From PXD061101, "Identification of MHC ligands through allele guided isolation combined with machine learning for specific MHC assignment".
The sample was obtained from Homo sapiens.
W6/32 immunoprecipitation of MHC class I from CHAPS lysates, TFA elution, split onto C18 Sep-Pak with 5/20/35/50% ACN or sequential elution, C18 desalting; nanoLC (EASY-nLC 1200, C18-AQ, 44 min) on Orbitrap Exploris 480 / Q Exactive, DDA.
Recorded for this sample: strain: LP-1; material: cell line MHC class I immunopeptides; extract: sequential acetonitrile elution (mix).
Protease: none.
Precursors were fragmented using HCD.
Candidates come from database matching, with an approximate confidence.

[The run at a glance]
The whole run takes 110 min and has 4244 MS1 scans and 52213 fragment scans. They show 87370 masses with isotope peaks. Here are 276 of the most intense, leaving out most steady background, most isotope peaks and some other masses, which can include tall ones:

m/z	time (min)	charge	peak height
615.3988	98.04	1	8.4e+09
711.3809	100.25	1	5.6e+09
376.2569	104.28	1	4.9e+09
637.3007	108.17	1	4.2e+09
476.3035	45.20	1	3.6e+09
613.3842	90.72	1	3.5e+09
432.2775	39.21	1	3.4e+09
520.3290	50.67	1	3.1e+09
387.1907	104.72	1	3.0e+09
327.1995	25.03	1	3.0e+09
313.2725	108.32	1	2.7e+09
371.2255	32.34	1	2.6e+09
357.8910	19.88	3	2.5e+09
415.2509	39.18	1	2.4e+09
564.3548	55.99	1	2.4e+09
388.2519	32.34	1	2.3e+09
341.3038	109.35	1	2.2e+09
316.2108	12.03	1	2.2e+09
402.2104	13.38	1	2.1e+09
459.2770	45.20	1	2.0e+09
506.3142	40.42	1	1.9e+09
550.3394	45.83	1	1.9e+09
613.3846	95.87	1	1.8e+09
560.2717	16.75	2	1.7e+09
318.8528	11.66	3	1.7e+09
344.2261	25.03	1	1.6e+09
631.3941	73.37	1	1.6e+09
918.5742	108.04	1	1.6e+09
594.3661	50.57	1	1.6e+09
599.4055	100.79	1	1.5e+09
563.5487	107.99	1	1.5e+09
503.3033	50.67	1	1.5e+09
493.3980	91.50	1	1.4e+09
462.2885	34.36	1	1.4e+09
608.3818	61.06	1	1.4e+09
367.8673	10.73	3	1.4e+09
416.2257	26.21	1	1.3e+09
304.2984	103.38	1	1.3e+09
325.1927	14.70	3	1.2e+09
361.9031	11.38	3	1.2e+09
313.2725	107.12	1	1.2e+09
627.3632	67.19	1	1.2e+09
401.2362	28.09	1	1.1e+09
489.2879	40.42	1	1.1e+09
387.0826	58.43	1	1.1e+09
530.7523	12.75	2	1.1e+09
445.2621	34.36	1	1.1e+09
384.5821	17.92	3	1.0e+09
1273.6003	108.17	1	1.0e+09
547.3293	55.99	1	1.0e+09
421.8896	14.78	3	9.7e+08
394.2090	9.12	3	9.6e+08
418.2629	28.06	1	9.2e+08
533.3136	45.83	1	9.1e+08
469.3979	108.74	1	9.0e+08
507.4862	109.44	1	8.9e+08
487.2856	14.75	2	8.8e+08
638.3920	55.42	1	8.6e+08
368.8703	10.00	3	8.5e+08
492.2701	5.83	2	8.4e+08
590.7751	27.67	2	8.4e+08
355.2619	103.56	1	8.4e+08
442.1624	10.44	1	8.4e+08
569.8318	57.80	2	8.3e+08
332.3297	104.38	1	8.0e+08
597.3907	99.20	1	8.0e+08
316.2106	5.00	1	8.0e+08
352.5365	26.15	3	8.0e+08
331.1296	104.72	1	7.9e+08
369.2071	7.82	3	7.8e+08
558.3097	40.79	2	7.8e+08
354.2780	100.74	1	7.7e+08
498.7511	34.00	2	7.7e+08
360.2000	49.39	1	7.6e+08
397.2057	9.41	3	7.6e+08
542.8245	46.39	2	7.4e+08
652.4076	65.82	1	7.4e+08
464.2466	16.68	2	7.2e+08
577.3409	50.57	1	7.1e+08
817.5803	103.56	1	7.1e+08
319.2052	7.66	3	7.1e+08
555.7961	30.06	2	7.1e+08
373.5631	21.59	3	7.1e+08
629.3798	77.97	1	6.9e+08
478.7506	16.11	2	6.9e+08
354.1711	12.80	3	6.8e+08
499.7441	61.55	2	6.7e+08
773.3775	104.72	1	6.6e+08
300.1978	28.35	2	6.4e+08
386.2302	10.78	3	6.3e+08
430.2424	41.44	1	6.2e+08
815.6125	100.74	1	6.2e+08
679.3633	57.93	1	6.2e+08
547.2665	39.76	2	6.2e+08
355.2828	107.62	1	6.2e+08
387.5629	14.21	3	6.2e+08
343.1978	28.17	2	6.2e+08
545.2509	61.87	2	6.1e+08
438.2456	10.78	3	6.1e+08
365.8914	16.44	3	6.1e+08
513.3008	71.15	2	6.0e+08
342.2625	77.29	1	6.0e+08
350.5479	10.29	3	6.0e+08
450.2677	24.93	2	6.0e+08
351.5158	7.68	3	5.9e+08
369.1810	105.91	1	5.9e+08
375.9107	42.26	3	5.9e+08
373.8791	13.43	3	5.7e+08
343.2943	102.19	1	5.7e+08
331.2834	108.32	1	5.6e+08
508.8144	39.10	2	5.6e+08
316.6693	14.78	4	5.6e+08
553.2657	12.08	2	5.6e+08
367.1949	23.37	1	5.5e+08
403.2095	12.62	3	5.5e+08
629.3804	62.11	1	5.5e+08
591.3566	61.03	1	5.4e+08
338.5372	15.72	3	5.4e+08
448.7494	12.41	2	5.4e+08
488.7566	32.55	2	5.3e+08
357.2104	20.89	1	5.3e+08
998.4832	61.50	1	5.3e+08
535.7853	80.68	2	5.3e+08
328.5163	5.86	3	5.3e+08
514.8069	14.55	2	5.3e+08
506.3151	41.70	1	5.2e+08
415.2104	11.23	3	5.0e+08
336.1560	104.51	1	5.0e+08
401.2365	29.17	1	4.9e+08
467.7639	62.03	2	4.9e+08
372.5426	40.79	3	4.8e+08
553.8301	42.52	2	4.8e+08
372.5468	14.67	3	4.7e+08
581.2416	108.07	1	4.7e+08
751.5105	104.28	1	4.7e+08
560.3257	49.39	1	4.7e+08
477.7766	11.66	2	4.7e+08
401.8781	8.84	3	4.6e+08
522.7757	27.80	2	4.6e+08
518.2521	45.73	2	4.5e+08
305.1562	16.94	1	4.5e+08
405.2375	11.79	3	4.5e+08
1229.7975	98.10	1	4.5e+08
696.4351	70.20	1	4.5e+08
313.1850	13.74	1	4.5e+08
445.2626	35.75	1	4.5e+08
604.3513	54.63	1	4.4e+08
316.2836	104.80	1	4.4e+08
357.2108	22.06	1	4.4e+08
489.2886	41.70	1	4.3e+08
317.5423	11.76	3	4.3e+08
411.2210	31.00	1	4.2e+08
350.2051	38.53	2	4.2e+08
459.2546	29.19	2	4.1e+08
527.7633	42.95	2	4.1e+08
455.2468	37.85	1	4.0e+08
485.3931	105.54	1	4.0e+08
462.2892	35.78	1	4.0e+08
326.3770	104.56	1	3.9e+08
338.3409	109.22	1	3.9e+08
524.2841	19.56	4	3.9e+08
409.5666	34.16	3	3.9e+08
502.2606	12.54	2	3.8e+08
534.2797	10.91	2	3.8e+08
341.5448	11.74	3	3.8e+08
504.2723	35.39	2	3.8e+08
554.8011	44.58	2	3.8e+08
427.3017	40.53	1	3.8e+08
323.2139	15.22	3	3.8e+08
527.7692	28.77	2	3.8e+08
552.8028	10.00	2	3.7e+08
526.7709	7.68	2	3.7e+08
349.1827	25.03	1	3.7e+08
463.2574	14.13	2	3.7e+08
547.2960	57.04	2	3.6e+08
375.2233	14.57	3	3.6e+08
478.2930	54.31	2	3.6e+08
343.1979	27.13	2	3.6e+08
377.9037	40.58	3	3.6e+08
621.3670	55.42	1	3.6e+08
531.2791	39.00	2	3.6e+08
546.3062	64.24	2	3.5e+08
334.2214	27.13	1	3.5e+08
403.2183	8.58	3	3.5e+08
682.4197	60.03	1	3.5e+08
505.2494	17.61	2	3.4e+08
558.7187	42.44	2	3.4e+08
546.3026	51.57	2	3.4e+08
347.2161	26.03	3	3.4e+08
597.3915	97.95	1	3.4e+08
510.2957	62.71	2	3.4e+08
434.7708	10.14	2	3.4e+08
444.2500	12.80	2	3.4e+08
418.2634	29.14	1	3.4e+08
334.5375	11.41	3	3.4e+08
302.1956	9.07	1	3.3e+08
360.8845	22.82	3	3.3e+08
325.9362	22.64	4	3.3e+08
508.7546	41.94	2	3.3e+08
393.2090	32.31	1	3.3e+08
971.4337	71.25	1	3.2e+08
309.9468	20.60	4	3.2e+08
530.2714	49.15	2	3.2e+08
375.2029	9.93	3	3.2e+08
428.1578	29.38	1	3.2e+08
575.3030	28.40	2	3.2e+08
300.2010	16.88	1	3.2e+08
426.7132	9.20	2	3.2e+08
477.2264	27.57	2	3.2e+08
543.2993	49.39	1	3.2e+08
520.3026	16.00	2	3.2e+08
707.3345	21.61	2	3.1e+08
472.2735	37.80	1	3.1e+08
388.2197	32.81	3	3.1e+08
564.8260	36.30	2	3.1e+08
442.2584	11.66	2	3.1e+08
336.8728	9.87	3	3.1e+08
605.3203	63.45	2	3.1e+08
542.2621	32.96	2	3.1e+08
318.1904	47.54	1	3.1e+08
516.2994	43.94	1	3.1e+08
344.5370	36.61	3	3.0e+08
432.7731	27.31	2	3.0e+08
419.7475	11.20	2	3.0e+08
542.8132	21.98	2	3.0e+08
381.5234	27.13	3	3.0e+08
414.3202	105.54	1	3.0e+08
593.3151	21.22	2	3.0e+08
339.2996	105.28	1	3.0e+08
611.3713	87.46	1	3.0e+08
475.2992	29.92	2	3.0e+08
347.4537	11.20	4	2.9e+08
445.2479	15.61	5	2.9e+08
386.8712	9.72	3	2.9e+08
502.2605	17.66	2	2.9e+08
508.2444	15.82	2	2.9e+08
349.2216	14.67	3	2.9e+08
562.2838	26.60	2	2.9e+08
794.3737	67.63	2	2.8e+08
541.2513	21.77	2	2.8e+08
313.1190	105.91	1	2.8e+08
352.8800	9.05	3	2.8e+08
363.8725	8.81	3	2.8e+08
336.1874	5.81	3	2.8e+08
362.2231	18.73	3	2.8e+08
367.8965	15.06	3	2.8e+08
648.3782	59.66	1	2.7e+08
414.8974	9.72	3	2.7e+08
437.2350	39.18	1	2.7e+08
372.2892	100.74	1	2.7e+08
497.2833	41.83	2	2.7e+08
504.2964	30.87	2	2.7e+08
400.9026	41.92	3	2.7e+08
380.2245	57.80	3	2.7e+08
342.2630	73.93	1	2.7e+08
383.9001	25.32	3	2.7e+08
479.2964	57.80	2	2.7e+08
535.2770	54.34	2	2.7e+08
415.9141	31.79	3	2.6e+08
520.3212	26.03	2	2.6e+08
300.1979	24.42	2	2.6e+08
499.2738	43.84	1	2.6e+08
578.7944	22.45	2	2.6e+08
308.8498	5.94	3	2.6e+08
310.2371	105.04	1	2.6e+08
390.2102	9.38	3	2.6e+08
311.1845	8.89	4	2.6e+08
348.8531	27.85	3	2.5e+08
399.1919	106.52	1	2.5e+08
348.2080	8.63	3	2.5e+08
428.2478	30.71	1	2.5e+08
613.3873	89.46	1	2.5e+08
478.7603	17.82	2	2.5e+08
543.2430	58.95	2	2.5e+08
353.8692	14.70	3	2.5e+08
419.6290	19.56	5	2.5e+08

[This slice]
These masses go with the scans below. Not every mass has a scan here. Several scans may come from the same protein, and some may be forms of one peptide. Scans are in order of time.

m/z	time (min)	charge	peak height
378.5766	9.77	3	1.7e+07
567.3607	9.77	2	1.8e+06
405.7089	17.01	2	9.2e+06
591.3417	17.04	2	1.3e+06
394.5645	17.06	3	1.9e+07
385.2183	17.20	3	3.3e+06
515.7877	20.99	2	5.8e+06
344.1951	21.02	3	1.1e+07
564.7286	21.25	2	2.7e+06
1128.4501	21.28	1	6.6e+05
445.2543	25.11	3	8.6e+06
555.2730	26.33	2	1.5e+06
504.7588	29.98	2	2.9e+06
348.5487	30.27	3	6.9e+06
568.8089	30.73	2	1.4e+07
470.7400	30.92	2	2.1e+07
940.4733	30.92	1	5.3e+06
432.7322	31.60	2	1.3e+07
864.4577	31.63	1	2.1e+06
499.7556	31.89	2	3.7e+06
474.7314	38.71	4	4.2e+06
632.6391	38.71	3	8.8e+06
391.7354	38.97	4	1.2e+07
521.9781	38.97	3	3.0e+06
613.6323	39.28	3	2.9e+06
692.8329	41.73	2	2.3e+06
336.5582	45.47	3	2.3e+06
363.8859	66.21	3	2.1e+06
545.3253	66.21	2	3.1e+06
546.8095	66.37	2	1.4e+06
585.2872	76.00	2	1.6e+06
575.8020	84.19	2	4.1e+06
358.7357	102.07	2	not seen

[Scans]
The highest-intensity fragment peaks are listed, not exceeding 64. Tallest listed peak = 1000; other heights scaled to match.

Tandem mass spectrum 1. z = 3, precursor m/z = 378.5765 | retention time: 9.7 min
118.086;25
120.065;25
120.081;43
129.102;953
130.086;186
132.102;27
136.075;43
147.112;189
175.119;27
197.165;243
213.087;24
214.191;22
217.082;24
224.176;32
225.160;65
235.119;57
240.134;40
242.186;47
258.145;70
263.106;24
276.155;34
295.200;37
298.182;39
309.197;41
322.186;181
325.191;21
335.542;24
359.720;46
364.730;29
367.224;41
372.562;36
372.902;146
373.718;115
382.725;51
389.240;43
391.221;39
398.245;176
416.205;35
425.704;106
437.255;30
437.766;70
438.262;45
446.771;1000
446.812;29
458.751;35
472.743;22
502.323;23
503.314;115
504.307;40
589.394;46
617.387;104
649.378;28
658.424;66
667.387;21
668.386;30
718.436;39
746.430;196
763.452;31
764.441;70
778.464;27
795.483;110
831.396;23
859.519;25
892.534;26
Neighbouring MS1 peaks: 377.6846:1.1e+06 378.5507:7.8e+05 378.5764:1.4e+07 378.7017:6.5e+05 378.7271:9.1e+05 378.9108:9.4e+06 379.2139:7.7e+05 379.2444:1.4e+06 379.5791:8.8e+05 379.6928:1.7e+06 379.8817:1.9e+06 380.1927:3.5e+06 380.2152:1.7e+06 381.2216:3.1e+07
Putative IDs:
- KLPHRLIEK 0.99
Source protein: Class E basic helix-loop-helix protein 40 (BHLHE40, O14503) (or a close relative)
Identified fragments:
mz,ion
147.112,y1+
276.155,y2+
389.240,y3+
502.323,y4+
658.424,y5+
795.483,y6+
398.245,y6++
892.534,y7+
446.771,y7++
298.182,y7+++
503.314,y8++
242.186,b2+
129.102,y1-H2O+
130.086,y1-NH3+
258.145,y2-H2O+
437.766,y7-H2O++
438.262,y7-NH3++
224.176,b2-H2O+
225.160,b2-NH3+
364.730,b6-NH3++
214.191,a2+
372.902,p-NH3+++
235.119,internal PH
391.221,internal PHR
504.307,internal LPHR
617.387,internal PHRLI
746.430,internal PHRLIE

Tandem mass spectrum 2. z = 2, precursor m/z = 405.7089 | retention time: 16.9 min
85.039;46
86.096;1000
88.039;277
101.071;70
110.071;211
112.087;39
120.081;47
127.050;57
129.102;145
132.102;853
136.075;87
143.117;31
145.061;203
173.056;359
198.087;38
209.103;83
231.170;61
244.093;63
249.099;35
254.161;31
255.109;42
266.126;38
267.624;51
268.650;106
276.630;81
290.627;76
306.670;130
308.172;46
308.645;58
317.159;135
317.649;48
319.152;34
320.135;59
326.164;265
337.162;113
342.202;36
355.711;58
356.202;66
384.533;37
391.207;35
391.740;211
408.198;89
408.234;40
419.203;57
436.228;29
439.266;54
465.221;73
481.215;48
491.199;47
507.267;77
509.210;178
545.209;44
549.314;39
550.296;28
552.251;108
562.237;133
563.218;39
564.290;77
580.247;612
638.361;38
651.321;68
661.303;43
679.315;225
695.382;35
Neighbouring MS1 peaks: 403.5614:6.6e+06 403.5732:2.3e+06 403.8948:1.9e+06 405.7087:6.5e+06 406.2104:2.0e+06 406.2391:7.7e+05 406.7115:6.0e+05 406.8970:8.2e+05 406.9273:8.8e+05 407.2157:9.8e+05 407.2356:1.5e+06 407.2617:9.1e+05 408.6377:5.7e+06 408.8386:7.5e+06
Putative IDs:
- DGAQHAVL 0.99
Source protein: Endoplasmic reticulum metallopeptidase 1 (ERMP1, Q7Z2K6)
Identified fragments:
mz,ion
132.102,y1+
231.170,y2+
439.266,y4+
638.361,y6+
695.382,y7+
173.056,b2+
244.093,b3+
509.210,b5+
255.109,b5++
580.247,b6+
290.627,b6++
679.315,b7+
550.296,y5-NH3+
491.199,b5-H2O+
562.237,b6-H2O+
563.218,b6-NH3+
661.303,b7-H2O+
88.039,a1+
145.061,a2+
481.215,a5+
552.251,a6+
651.321,a7+
209.103,internal HA
266.126,internal QH
308.172,internal HAV
337.162,internal AQH
408.198,internal AQHA
436.228,internal QHAV
86.096,L/I immonium
101.071,Q immonium
110.071,H immonium

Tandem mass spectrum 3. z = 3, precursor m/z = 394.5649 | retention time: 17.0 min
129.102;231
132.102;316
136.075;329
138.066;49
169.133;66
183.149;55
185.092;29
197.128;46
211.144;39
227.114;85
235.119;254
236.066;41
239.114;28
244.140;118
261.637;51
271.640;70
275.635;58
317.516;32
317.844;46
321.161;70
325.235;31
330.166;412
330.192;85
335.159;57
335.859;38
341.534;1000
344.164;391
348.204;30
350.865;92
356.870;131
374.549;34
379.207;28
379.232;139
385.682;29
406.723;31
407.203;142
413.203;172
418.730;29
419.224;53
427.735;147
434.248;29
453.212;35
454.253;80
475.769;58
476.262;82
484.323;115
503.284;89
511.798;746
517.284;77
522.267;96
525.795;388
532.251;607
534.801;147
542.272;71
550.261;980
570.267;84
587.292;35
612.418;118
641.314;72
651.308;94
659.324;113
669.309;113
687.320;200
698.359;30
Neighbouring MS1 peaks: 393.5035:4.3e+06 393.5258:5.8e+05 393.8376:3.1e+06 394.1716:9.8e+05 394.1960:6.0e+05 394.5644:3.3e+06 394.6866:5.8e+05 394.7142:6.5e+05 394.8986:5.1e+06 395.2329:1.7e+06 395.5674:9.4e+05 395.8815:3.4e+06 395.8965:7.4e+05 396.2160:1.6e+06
Putative IDs:
- SRYYKRPVL 0.99
Source protein: DNA repair endonuclease XPF (ERCC4, Q92889)
Identified fragments:
mz,ion
132.102,y1+
484.323,y4+
612.418,y5+
244.140,b2+
407.203,b3+
570.267,b4+
698.359,b5+
427.735,b6++
476.262,b7++
525.795,b8++
227.114,b2-NH3+
418.730,b6-H2O++
419.224,b6-NH3++
517.284,b8-NH3++
379.207,a3+
542.272,a4+
136.075,Y immonium

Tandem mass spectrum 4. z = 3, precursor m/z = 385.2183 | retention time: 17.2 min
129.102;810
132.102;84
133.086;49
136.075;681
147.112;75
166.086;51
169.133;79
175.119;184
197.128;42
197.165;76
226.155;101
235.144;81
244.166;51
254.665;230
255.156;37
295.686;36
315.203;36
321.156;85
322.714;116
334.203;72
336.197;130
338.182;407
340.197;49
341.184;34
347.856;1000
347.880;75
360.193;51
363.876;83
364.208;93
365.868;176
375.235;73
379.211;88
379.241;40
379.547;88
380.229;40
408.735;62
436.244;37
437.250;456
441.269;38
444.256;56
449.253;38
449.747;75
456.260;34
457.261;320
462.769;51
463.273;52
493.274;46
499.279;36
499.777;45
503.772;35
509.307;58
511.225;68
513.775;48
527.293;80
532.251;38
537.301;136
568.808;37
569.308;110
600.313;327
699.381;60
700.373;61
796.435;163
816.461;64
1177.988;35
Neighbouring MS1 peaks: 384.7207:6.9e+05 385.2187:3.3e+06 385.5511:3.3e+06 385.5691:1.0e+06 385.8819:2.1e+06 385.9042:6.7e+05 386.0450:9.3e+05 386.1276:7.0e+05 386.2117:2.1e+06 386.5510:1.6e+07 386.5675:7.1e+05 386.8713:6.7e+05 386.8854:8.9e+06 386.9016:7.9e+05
Putative IDs:
- QTKPVYVYR 0.99
Source protein: Transcriptional regulator ATRX (ATRX, P46100)
Identified fragments:
mz,ion
175.119,y1+
338.182,y2+
437.250,y3+
600.313,y4+
699.381,y5+
796.435,y6+
462.769,y7++
816.461,b7+
408.735,b7++
321.156,y2-NH3+
340.197,b3-H2O+
341.184,b3-NH3+
537.301,b5-NH3+
379.211,p-H2O+++
360.193,internal PVY
136.075,Y immonium
379.547,p-H2O+++ iso1
463.273,y7++ iso1

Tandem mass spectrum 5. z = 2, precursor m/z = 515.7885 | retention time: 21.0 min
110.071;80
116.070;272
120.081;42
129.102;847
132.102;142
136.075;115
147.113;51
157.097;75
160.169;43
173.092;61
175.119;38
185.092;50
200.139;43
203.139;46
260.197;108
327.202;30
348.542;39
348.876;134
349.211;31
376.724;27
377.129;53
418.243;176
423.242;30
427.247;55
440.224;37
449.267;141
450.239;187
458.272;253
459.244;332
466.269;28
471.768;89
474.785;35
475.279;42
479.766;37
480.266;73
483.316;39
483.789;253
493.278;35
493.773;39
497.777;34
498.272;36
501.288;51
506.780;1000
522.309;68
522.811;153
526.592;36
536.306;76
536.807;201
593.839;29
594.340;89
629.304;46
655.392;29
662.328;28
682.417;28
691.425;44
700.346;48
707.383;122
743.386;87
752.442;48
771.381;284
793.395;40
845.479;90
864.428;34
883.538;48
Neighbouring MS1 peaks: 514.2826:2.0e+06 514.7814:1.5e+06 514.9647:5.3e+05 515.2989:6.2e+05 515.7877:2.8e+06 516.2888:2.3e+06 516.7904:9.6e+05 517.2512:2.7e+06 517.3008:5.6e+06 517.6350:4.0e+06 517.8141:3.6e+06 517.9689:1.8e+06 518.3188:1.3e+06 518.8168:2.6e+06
Putative IDs:
- M[Oxidation]PLRDAAKL 0.99
Source protein: Zinc transporter ZIP3 (SLC39A3, Q9BRY0)
Identified fragments:
mz,ion
132.102,y1+
260.197,y2+
883.538,y8+
629.304,b5+
700.346,b6+
771.381,b7+
450.239,b8++
655.392,y6-H2O+
707.383,b7-CH4SO+
743.386,a7+
483.789,p-CH4SO++
506.780,p-H2O++

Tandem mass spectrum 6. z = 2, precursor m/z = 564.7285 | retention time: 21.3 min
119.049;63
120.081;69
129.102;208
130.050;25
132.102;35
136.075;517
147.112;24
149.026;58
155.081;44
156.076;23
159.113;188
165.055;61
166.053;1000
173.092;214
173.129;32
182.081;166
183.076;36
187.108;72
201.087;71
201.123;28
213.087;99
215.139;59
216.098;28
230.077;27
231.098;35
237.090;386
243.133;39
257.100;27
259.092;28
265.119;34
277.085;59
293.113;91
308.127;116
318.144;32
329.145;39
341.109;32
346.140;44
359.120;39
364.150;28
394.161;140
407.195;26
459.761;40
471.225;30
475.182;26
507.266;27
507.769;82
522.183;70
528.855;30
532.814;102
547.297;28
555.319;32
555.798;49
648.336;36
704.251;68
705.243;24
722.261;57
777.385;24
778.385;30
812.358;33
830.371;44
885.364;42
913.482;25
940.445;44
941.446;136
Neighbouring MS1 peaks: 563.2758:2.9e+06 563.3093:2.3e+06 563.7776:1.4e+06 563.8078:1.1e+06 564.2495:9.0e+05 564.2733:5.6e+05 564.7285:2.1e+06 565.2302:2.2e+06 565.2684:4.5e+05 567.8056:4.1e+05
Putative IDs:
- EAYENDVAAM[Oxidation] 0.99
Source protein: Insulin-like growth factor 2 mRNA-binding protein 1 (IGF2BP1, Q9NZI8)
Identified fragments:
mz,ion
166.053,y1+
237.090,y2+
308.127,y3+
407.195,y4+
201.087,b2+
364.150,b3+
722.261,b6+
183.076,b2-H2O+
346.140,b3-H2O+
475.182,b4-H2O+
704.251,b6-H2O+
705.243,b6-NH3+
173.092,a2+
230.077,internal ND
265.119,internal YE-CO
293.113,internal YE
329.145,internal NDV
341.109,internal END-H2O
359.120,internal END
522.183,internal YEND
136.075,Y immonium

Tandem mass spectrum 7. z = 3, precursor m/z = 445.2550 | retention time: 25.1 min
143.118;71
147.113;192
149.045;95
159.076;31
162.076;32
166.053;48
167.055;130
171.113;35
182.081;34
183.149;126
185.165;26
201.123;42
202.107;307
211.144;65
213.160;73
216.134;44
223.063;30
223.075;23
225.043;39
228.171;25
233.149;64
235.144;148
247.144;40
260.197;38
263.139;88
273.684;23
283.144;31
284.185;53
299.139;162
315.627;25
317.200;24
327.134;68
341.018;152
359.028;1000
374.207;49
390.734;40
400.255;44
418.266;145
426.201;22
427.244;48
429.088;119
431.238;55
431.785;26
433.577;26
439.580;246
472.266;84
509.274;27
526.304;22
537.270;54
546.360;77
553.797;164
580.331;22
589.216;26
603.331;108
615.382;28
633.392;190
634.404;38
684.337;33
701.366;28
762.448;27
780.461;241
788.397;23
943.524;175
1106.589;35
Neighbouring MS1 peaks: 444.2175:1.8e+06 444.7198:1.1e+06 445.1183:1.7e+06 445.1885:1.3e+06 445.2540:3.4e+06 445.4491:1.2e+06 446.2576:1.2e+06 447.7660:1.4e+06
Putative IDs:
- KVYYFSKGTLK 0.99
Source protein: Replication protein A 70 kDa DNA-binding subunit (RPA1, P27694)
Identified fragments:
mz,ion
147.113,y1+
260.197,y2+
418.266,y4+
546.360,y5+
273.684,y5++
633.392,y6+
317.200,y6++
780.461,y7+
390.734,y7++
943.524,y8+
472.266,y8++
1106.589,y9+
553.797,y9++
603.331,y10++
228.171,b2+
701.366,b5+
788.397,b6+
400.255,y4-H2O+
201.123,y4-NH3++
615.382,y6-H2O+
762.448,y7-H2O+
211.144,b2-NH3+
374.207,b3-NH3+
537.270,b4-NH3+
684.337,b5-NH3+
439.580,p-NH3+++
426.201,internal VYY

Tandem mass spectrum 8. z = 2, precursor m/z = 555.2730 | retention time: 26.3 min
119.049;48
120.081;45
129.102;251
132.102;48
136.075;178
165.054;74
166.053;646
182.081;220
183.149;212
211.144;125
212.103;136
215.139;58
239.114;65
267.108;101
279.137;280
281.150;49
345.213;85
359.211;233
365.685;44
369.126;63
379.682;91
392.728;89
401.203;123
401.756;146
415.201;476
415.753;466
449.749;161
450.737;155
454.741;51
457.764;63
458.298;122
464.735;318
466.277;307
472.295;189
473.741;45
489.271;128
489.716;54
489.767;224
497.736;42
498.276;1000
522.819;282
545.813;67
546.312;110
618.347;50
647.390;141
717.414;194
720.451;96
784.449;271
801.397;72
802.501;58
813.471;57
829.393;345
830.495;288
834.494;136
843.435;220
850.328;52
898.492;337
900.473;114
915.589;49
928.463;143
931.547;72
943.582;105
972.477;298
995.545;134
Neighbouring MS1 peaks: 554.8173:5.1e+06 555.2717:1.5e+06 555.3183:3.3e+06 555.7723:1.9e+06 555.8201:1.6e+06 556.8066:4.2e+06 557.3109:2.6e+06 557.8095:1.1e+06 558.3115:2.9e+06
Putative IDs:
- HESRTFAVY 0.99
Source protein: Extracellular sulfatase Sulf-2 (SULF2, Q8IWU5)
Identified fragments:
mz,ion
182.081,y1+
281.150,y2+
843.435,y7+
972.477,y8+
267.108,b2+
379.682,b6++
829.393,b7+
415.201,b7++
928.463,b8+
464.735,b8++
239.114,a2+
801.397,a7+
900.473,a8+
120.081,F immonium
136.075,Y immonium

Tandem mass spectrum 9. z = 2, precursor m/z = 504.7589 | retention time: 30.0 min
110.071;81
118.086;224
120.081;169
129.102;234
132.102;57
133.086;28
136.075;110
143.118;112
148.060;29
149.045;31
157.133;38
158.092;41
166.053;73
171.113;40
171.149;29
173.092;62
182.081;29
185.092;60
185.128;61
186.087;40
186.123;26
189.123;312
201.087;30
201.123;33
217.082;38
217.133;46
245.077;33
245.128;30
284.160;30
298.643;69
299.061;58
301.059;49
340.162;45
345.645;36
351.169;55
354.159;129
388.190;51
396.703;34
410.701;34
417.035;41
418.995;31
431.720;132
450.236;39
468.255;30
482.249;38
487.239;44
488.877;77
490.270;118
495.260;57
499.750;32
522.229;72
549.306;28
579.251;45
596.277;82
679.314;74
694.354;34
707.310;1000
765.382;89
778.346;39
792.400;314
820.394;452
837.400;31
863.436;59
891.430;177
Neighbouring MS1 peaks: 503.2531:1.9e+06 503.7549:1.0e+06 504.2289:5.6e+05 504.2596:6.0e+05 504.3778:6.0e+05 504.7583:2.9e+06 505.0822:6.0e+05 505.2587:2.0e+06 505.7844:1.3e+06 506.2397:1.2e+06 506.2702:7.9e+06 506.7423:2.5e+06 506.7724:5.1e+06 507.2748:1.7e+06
Putative IDs:
- SRYDGQIAV 0.99
Source protein: Ubiquitin-like modifier-activating enzyme 7 (UBA7, P41226)
Identified fragments:
mz,ion
118.086,y1+
189.123,y2+
765.382,y7+
522.229,b4+
579.251,b5+
707.310,b6+
354.159,b6++
820.394,b7+
410.701,b7++
891.430,b8+
171.113,y2-H2O+
345.645,b6-NH3++
679.314,a6+
792.400,a7+
863.436,a8+
157.133,internal IA-CO
158.092,internal GQ-CO
185.128,internal IA
186.087,internal GQ
136.075,Y immonium

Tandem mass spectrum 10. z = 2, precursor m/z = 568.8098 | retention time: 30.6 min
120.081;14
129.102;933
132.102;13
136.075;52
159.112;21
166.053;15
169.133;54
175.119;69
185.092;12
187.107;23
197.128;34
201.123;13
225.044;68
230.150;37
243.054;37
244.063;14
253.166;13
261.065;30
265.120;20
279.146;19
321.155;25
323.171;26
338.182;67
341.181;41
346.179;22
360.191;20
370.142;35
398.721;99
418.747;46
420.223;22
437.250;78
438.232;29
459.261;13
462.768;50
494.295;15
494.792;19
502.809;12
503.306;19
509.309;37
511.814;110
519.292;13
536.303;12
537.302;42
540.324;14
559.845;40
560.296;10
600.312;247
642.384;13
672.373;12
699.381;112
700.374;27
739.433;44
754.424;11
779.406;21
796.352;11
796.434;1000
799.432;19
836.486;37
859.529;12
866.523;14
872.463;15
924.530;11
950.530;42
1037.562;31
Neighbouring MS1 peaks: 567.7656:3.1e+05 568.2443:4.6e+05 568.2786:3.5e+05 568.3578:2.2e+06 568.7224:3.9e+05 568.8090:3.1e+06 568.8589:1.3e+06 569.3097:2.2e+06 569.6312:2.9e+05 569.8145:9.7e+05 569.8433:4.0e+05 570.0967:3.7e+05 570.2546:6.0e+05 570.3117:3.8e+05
Against scan 4, the neutral mass is about 17.03 Da lighter. Shared peaks include scan 4's y1+, y2+, y3+, y4+, y5+, y6+ and y7++. Shifted by that mass: that scan's b7+ to 799.432.
Putative IDs:
- [Gln->pyro-Glu]-QTKPVYVYR 0.99
Source protein: Transcriptional regulator ATRX (ATRX, P46100)
Identified fragments:
mz,ion
175.119,y1+
338.182,y2+
437.250,y3+
600.312,y4+
699.381,y5+
796.434,y6+
398.721,y6++
924.530,y7+
462.768,y7++
341.181,b3+
438.232,b4+
537.302,b5+
799.432,b7+
321.155,y2-NH3+
779.406,y6-NH3+
323.171,b3-H2O+
420.223,b4-H2O+
519.292,b5-H2O+
185.092,a2+
509.309,a5+
560.296,p-NH3++
169.133,internal PV-CO
197.128,internal PV
230.150,internal TK
360.191,internal PVY
459.261,internal PVYV
136.075,Y immonium

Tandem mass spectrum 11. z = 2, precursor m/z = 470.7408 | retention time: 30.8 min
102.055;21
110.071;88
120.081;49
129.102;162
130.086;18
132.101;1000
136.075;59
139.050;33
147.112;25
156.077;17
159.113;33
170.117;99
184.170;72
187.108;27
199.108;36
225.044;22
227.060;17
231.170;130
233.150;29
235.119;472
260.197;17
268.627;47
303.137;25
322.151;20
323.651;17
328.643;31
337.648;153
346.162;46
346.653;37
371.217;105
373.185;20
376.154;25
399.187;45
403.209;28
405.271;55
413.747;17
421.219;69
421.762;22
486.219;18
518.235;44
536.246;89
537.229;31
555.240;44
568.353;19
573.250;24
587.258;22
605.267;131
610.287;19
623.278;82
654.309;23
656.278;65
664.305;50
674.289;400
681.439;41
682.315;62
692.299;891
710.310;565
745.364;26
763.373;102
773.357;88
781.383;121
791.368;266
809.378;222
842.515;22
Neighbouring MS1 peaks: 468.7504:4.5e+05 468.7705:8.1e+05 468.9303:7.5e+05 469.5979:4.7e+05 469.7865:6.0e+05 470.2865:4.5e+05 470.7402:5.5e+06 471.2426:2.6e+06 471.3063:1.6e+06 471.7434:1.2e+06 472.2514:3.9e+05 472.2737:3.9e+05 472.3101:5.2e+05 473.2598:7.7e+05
Putative IDs:
- HPSVDSSVL 0.99
Source protein: Class E basic helix-loop-helix protein 40 (BHLHE40, O14503)
Identified fragments:
mz,ion
132.101,y1+
231.170,y2+
235.119,b2+
322.151,b3+
421.219,b4+
536.246,b5+
268.627,b5++
623.278,b6+
710.310,b7+
809.378,b8+
403.209,b4-H2O+
518.235,b5-H2O+
605.267,b6-H2O+
303.137,b6-H2O++
692.299,b7-H2O+
346.653,b7-H2O++
791.368,b8-H2O+
682.315,a7+
781.383,a8+
159.113,internal SV-CO
187.108,internal SV
399.187,internal PSVD
486.219,internal PSVDS
573.250,internal PSVDSS
110.071,H immonium

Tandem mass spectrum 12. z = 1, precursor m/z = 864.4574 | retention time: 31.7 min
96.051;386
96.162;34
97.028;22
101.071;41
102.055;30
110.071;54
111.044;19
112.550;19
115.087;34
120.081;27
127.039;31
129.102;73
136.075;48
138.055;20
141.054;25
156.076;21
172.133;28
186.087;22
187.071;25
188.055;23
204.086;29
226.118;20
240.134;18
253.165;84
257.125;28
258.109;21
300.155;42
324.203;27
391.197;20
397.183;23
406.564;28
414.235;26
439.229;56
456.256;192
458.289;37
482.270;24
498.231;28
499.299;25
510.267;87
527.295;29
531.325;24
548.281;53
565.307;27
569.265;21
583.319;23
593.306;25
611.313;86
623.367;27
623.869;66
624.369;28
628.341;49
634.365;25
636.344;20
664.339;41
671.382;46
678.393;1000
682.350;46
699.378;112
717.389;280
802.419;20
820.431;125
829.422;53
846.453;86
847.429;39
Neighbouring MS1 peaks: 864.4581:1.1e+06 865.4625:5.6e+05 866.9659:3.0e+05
Putative IDs:
- GEIRATAF 0.99
Source protein: Replication protein A 70 kDa DNA-binding subunit (RPA1, P27694)
Identified fragments:
mz,ion
565.307,y5+
678.393,y6+
187.071,b2+
300.155,b3+
456.256,b4+
527.295,b5+
628.341,b6+
699.378,b7+
391.197,y4-H2O+
548.281,y5-NH3+
439.229,b4-NH3+
510.267,b5-NH3+
611.313,b6-NH3+
682.350,b7-NH3+
499.299,a5+
671.382,a7+
846.453,p-H2O+
847.429,p-NH3+
102.055,E immonium
120.081,F immonium

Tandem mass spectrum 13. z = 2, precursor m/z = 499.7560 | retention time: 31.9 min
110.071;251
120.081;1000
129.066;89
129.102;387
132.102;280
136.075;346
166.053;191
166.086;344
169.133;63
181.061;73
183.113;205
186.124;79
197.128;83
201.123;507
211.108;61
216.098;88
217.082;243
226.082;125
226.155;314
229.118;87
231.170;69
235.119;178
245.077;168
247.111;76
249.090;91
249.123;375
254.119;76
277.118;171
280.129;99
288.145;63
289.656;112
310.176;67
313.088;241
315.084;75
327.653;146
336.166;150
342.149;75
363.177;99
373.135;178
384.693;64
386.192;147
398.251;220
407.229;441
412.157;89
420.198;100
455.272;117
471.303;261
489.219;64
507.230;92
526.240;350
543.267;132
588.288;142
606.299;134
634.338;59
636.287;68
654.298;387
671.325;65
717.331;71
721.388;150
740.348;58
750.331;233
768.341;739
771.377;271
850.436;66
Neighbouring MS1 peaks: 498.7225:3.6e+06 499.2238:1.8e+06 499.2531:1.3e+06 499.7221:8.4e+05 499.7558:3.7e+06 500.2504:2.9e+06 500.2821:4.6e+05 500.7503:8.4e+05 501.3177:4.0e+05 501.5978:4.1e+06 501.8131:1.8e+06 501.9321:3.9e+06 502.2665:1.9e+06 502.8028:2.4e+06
Putative IDs:
- HPAGYQNVL 0.99
Source protein: Protein FAM118B (FAM118B, Q9BPY3)
Identified fragments:
mz,ion
132.102,y1+
231.170,y2+
235.119,b2+
363.177,b4+
526.240,b5+
654.298,b6+
327.653,b6++
768.341,b7+
288.145,b3-H2O+
636.287,b6-H2O+
750.331,b7-H2O+
740.348,a7+
110.071,H immonium
136.075,Y immonium

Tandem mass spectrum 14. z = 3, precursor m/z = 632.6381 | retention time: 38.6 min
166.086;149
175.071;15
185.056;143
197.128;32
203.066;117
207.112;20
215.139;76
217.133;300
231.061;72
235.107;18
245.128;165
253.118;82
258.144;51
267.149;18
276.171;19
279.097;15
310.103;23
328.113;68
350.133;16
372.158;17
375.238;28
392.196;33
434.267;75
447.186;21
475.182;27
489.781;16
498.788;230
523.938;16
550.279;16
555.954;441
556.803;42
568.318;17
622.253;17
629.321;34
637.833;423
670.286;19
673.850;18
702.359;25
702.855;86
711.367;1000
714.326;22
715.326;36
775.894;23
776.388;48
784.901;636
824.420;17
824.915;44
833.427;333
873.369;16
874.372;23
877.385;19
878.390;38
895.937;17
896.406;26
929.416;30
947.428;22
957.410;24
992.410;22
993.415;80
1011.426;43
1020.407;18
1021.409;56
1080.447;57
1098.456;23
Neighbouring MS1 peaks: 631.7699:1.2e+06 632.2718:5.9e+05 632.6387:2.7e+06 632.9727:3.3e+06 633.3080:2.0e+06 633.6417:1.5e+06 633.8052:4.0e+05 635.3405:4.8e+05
Putative IDs:
- DDPFFYDEHTLRKRG 0.90
Source protein: FXYD domain-containing ion transport regulator 5 (FXYD5, Q96DB9)
Identified fragments:
mz,ion
434.267,y7++
498.788,y8++
637.833,y10++
711.367,y11++
784.901,y12++
833.427,y13++
555.954,y13+++
231.061,b2+
328.113,b3+
475.182,b4+
622.253,b5+
489.781,y8-H2O++
629.321,y10-NH3++
702.359,y11-H2O++
702.855,y11-NH3++
775.894,y12-H2O++
776.388,y12-NH3++
824.420,y13-H2O++
824.915,y13-NH3++
310.103,b3-H2O+
203.066,a2+
447.186,a4+
197.128,internal TL-H2O
215.139,internal TL
217.133,internal PF-CO
245.128,internal PF
279.097,internal YD
392.196,internal PFF
670.286,internal PFFYD

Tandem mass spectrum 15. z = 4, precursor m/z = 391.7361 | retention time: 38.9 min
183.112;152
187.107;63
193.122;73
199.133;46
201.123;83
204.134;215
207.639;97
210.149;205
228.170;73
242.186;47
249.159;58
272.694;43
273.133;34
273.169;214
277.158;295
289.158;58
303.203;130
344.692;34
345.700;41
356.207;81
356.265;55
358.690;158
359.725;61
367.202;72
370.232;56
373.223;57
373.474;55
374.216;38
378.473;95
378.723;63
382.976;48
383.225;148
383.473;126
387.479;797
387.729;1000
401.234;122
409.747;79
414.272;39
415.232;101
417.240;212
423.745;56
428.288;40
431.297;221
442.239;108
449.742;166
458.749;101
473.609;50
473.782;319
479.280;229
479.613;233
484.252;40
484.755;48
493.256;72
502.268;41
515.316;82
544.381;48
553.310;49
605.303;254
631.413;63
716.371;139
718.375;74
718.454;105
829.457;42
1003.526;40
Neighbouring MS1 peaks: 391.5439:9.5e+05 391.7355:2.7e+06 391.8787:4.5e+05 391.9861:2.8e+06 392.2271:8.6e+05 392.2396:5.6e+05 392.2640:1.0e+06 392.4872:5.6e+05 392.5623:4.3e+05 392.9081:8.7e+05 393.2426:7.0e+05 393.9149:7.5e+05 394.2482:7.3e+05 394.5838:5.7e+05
Putative IDs:
- KGRLDYLSSLKVKG 0.99
Source protein: Amino acid transporter heavy chain SLC3A2 (SLC3A2, P08195)
Identified fragments:
mz,ion
204.134,y2+
303.203,y3+
431.297,y4+
544.381,y5+
272.694,y5++
631.413,y6+
359.725,y7++
479.280,y13+++
367.202,b6++
423.745,b7++
187.107,y2-NH3+
414.272,y4-NH3+
207.639,y4-NH3++
553.310,b5-NH3+
277.158,b5-NH3++
716.371,b6-NH3+
358.690,b6-NH3++
829.457,b7-NH3+
415.232,b7-NH3++
458.749,b8-NH3++
1003.526,b9-NH3+
502.268,b9-NH3++
387.479,p-NH3++++
356.265,internal KVK
428.288,internal SLKV
442.239,internal GRLD
387.729,p-NH3++++ iso1
479.613,y13+++ iso1

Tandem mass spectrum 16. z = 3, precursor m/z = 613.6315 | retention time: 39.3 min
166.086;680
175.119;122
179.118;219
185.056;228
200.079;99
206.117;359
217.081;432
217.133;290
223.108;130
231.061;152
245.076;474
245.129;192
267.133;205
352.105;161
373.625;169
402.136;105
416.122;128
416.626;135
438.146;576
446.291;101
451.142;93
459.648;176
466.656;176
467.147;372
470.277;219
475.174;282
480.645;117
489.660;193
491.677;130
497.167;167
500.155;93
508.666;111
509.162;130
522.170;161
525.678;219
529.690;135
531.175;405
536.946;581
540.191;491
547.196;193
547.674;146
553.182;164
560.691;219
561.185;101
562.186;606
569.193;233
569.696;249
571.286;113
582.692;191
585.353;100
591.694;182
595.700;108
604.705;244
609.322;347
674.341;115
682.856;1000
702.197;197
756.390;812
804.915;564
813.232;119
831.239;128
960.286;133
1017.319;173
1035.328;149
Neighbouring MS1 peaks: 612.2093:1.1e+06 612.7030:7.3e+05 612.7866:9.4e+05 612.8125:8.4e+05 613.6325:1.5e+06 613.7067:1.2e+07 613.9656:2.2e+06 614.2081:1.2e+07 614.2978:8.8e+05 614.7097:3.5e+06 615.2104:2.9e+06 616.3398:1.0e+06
Against scan 14, the neutral mass is about 57.02 Da lighter. Recurring here: that scan's b2+. Shifted by that mass, divided by the ion's charge: scan 14's y8++ to 470.277 (y7++ here), y10++ to 609.322 (y9++ here), y11++ to 682.856 (y10++ here), y12++ to 756.390 (y11++ here), y13++ to 804.915 (y12++ here).
Putative IDs:
- DDPFFYDEHTLRKR 0.90
Source protein: FXYD domain-containing ion transport regulator 5 (FXYD5, Q96DB9)
Identified fragments:
mz,ion
175.119,y1+
470.277,y7++
609.322,y9++
682.856,y10++
756.390,y11++
804.915,y12++
536.946,y12+++
231.061,b2+
674.341,y10-NH3++

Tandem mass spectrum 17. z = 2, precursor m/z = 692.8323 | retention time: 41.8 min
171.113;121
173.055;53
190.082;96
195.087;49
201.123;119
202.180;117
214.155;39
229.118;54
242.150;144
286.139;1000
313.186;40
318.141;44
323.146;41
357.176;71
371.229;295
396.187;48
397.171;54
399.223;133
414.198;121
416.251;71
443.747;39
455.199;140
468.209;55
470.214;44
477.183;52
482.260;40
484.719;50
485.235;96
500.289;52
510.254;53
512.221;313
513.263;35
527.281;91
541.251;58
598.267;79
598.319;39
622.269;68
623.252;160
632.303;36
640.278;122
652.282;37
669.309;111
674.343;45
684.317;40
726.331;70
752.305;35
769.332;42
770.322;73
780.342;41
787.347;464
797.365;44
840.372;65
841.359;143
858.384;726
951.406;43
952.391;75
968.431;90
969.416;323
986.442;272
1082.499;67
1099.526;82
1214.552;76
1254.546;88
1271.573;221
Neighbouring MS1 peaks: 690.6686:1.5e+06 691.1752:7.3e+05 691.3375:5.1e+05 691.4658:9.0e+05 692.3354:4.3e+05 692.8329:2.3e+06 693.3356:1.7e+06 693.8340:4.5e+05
Putative IDs:
- IGDLQAFQGHGAGN 0.99
Source protein: Amino acid transporter heavy chain SLC3A2 (SLC3A2, P08195)
Identified fragments:
mz,ion
190.082,y2+
318.141,y4+
455.199,y5+
512.221,y6+
640.278,y7+
787.347,y8+
858.384,y9+
986.442,y10+
1099.526,y11+
1214.552,y12+
1271.573,y13+
171.113,b2+
286.139,b3+
399.223,b4+
527.281,b5+
598.319,b6+
173.055,y2-NH3+
623.252,y7-NH3+
770.322,y8-NH3+
841.359,y9-NH3+
969.416,y10-NH3+
1082.499,y11-NH3+
1254.546,y13-NH3+
510.254,b5-NH3+
371.229,a4+
684.317,p-NH3++
195.087,internal GH
201.123,internal DL-CO
214.155,internal LQ-CO
229.118,internal DL
242.150,internal LQ
313.186,internal LQA
323.146,internal QGH
357.176,internal DLQ
414.198,internal GDLQ
470.214,internal FQGH

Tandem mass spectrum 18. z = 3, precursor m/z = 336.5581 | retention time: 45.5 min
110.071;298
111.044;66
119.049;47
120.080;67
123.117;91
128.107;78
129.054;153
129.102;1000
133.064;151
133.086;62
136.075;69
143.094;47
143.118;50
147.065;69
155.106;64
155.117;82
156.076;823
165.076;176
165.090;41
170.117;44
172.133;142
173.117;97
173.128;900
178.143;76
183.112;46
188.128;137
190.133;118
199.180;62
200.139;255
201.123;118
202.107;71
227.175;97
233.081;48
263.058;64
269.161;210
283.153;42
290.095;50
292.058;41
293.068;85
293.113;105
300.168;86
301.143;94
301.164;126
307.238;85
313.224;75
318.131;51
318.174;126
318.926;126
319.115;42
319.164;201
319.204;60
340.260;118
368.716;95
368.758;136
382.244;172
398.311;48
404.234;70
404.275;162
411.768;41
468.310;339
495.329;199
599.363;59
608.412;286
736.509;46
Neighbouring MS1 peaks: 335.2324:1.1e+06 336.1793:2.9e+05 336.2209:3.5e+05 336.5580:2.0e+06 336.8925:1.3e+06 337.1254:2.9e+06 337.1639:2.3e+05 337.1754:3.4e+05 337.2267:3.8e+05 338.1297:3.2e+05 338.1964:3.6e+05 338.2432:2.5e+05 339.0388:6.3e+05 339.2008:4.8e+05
Putative IDs:
- TVAKIILIH 0.99
Source protein: Endoplasmic reticulum metallopeptidase 1 (ERMP1, Q7Z2K6)
Identified fragments:
mz,ion
156.076,y1+
269.161,y2+
382.244,y3+
495.329,y4+
608.412,y5+
736.509,y6+
368.758,y6++
404.275,y7++
201.123,b2+
183.112,b2-H2O+
173.128,a2+
313.224,internal AKI
340.260,internal IIL
110.071,H immonium

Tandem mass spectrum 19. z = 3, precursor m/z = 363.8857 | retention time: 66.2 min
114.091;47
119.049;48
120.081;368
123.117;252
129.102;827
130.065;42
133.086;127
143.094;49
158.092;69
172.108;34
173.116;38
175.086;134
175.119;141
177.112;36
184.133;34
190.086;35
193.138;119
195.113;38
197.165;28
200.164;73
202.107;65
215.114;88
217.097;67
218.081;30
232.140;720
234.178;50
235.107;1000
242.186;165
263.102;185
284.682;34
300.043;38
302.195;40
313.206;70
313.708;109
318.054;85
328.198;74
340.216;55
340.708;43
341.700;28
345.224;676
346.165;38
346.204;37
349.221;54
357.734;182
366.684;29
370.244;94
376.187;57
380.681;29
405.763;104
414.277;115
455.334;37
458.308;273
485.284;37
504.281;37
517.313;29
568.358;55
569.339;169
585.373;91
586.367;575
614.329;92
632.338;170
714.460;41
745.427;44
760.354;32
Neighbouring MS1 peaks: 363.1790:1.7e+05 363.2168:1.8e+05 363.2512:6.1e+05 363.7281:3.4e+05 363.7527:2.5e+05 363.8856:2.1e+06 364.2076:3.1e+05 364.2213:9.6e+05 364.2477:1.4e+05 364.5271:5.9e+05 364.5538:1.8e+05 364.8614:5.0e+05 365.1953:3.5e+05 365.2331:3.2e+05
Putative IDs:
- DFLKQIIGR 0.99
Source protein: U6 snRNA-associated Sm-like protein LSm6 (LSM6, P62312)
Identified fragments:
mz,ion
175.119,y1+
232.140,y2+
345.224,y3+
173.116,y3++
458.308,y4+
586.367,y5+
714.460,y6+
357.734,y6++
414.277,y7++
263.102,b2+
376.187,b3+
504.281,b4+
632.338,b5+
745.427,b6+
158.092,y1-NH3+
215.114,y2-NH3+
328.198,y3-NH3+
569.339,y5-NH3+
349.221,y6-NH3++
405.763,y7-NH3++
614.329,b5-H2O+
235.107,a2+
242.186,internal LK
370.244,internal LKQ
517.313,internal FLKQ
120.081,F immonium

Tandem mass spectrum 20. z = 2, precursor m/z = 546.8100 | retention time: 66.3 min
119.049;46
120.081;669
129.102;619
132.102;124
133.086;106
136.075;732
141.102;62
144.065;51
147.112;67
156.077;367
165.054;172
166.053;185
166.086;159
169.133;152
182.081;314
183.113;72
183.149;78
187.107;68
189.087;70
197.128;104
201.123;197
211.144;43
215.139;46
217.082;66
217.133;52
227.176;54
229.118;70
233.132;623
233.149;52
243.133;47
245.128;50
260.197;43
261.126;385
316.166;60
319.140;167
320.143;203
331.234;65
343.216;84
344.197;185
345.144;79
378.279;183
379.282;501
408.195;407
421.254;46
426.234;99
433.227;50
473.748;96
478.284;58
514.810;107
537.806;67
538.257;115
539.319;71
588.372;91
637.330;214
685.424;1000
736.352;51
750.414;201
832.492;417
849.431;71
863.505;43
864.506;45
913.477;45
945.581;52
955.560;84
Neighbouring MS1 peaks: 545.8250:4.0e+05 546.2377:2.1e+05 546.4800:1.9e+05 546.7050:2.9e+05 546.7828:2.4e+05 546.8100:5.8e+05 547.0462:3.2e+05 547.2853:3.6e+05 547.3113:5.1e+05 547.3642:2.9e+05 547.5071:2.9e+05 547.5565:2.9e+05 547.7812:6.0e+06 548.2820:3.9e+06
Putative IDs:
- M[Oxidation]LFPGSIALK 0.99
Source protein: Microtubule-associated protein RP/EB family member 1 (MAPRE1, Q15691)
Identified fragments:
mz,ion
147.112,y1+
260.197,y2+
331.234,y3+
588.372,y6+
685.424,y7+
343.216,y7++
832.492,y8+
945.581,y9+
261.126,b2+
408.195,b3+
129.102,y1-H2O+
197.128,b2-CH4SO+
344.197,b3-CH4SO+
233.132,a2+
514.810,p-CH4SO++
537.806,p-H2O++
426.234,internal PGSIA
539.319,internal PGSIAL
120.081,F immonium
Looks chimeric with: DTLAHVLYY, charge 2, m/z 547.78; its peaks: y1+ 182.081, b2+ 217.082, y2+ 345.144, b5+ 538.257, b6+ 637.330, b7+ 750.414, b8+ 913.477

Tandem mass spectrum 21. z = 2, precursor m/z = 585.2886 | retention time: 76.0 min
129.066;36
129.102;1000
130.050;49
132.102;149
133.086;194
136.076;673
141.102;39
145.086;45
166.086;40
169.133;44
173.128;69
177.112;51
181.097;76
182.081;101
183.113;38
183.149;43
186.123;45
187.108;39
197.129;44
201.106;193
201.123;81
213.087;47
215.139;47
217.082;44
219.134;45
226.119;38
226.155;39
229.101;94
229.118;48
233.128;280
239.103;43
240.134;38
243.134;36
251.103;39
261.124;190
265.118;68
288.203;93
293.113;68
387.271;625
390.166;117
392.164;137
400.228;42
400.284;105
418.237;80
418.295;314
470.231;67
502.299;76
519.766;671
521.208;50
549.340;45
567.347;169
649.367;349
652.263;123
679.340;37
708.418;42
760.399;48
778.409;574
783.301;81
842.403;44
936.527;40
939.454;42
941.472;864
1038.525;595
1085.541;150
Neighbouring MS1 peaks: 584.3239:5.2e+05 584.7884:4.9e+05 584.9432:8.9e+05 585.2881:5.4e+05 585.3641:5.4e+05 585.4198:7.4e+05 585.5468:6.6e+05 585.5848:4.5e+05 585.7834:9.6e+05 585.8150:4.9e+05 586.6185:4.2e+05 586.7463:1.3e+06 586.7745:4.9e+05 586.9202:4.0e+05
Putative IDs:
- MPYEFDIRV 0.99
Source protein: Extracellular sulfatase Sulf-2 (SULF2, Q8IWU5)
Identified fragments:
mz,ion
387.271,y3+
502.299,y4+
649.367,y5+
778.409,y6+
941.472,y7+
1038.525,y8+
519.766,y8++
229.101,b2+
392.164,b3+
521.208,b4+
783.301,b6+
760.399,y6-H2O+
201.106,a2+
201.123,internal DI-CO
229.118,internal DI
233.128,internal PY-CO
261.124,internal PY
265.118,internal YE-CO
293.113,internal YE
390.166,internal PYE
652.263,internal PYEFD
136.076,Y immonium

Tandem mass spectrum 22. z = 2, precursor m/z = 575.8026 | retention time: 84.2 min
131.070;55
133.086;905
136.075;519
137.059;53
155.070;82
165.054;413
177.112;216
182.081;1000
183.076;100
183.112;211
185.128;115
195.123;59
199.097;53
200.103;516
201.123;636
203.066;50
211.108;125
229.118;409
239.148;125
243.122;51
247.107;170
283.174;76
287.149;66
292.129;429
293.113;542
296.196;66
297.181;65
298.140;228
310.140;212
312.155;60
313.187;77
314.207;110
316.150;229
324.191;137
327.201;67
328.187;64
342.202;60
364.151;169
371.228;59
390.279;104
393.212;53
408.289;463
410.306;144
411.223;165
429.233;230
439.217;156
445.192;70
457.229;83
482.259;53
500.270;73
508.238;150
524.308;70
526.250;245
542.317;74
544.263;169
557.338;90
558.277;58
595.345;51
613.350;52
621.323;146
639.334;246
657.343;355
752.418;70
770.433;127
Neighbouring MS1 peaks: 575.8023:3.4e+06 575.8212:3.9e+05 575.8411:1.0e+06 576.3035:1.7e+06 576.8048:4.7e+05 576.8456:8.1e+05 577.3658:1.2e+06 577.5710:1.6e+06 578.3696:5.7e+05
Putative IDs:
- EVLDSLLAQY 0.99
Source protein: Insulin-like growth factor 2 mRNA-binding protein 1 (IGF2BP1, Q9NZI8)
Identified fragments:
mz,ion
182.081,y1+
310.140,y2+
229.118,b2+
342.202,b3+
457.229,b4+
544.263,b5+
657.343,b6+
770.433,b7+
292.129,y2-H2O+
293.113,y2-NH3+
364.151,y3-NH3+
211.108,b2-H2O+
324.191,b3-H2O+
439.217,b4-H2O+
526.250,b5-H2O+
639.334,b6-H2O+
752.418,b7-H2O+
201.123,a2+
314.207,a3+
429.233,a4+
185.128,internal LA
200.103,internal AQ
203.066,internal DS
298.140,internal LDS-H2O
313.187,internal LAQ
316.150,internal LDS
328.187,internal VLD
136.075,Y immonium

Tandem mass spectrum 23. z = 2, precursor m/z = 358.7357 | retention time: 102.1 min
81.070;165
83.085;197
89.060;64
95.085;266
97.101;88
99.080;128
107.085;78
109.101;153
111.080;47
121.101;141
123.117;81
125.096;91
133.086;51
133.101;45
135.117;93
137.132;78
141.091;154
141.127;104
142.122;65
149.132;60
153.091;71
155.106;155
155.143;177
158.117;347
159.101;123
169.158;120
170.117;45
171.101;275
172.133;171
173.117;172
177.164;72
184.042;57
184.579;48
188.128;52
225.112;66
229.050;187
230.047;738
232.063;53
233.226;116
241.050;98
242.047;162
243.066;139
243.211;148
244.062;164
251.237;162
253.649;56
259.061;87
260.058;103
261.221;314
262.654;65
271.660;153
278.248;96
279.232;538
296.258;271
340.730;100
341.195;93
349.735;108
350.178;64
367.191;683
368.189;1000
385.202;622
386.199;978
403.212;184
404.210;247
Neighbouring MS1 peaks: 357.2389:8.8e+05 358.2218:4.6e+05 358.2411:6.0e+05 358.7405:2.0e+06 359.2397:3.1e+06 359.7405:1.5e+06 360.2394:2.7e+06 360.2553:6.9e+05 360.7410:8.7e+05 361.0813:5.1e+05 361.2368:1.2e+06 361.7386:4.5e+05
Putative IDs: none found

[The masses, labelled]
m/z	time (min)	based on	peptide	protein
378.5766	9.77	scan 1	KLPHRLIEK	BHLHE40 (or a close relative)
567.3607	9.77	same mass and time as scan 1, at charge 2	KLPHRLIEK	BHLHE40 (or a close relative)
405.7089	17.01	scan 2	DGAQHAVL	ERMP1
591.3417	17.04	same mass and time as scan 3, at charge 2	SRYYKRPVL	ERCC4
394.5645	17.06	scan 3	SRYYKRPVL	ERCC4
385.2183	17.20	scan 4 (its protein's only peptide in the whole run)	QTKPVYVYR	ATRX (rests on one peptide)
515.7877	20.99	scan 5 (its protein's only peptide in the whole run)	M[Oxidation]PLRDAAKL	SLC39A3 (rests on one peptide)
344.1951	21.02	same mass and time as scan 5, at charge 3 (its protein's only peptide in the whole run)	M[Oxidation]PLRDAAKL	SLC39A3 (rests on one peptide)
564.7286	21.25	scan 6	EAYENDVAAM[Oxidation]	IGF2BP1
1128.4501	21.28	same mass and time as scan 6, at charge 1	EAYENDVAAM[Oxidation]	IGF2BP1
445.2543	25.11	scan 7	KVYYFSKGTLK	RPA1
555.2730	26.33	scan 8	HESRTFAVY	SULF2
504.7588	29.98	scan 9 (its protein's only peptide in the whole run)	SRYDGQIAV	UBA7 (rests on one peptide)
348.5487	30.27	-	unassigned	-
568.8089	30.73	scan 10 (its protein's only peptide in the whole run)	[Gln->pyro-Glu]-QTKPVYVYR	ATRX (rests on one peptide)
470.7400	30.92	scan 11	HPSVDSSVL	BHLHE40
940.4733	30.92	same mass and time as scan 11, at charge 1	HPSVDSSVL	BHLHE40
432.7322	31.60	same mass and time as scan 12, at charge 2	GEIRATAF	RPA1
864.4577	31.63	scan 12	GEIRATAF	RPA1
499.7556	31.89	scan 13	HPAGYQNVL	FAM118B
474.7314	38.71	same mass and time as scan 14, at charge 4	DDPFFYDEHTLRKRG	FXYD5
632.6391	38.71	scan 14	DDPFFYDEHTLRKRG	FXYD5
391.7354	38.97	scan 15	KGRLDYLSSLKVKG	SLC3A2
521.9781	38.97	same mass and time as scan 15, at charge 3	KGRLDYLSSLKVKG	SLC3A2
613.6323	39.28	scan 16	DDPFFYDEHTLRKR	FXYD5
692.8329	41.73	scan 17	IGDLQAFQGHGAGN	SLC3A2
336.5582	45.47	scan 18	TVAKIILIH	ERMP1
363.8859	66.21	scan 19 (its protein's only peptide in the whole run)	DFLKQIIGR	LSM6 (rests on one peptide)
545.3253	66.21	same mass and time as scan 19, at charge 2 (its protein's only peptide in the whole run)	DFLKQIIGR	LSM6 (rests on one peptide)
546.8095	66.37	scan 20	M[Oxidation]LFPGSIALK	MAPRE1
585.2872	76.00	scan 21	MPYEFDIRV	SULF2
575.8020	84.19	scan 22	EVLDSLLAQY	IGF2BP1
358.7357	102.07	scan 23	unassigned	-

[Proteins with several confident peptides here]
- Scans 1 and 11: 2 peptides of Class E basic helix-loop-helix protein 40 (BHLHE40, O14503). These scans cover residues 54-62 and 388-396 of its 412 residues. 1 of the peptides could also come from a close relative.
- Scans 2 and 18: 2 peptides of Endoplasmic reticulum metallopeptidase 1 (ERMP1, Q7Z2K6). These scans cover residues 194-201 and 499-507 of its 904 residues.
- Scans 6 and 22: 2 peptides of Insulin-like growth factor 2 mRNA-binding protein 1 (IGF2BP1, Q9NZI8). These scans cover residues 95-104 and 349-358 of its 577 residues.
- Scans 7 and 12: 2 peptides of Replication protein A 70 kDa DNA-binding subunit (RPA1, P27694). These scans cover residues 231-238 and 253-263 of its 616 residues.
- Scans 8 and 21: 2 peptides of Extracellular sulfatase Sulf-2 (SULF2, Q8IWU5). These scans cover residues 122-130 and 333-341 of its 870 residues.
- Scans 14 and 16: 2 peptides of FXYD domain-containing ion transport regulator 5 (FXYD5, Q96DB9). These scans cover residues 132-146 of its 178 residues.
- Scans 15 and 17: 2 peptides of Amino acid transporter heavy chain SLC3A2 (SLC3A2, P08195). These scans cover residues 227-240 and 245-258 of its 630 residues.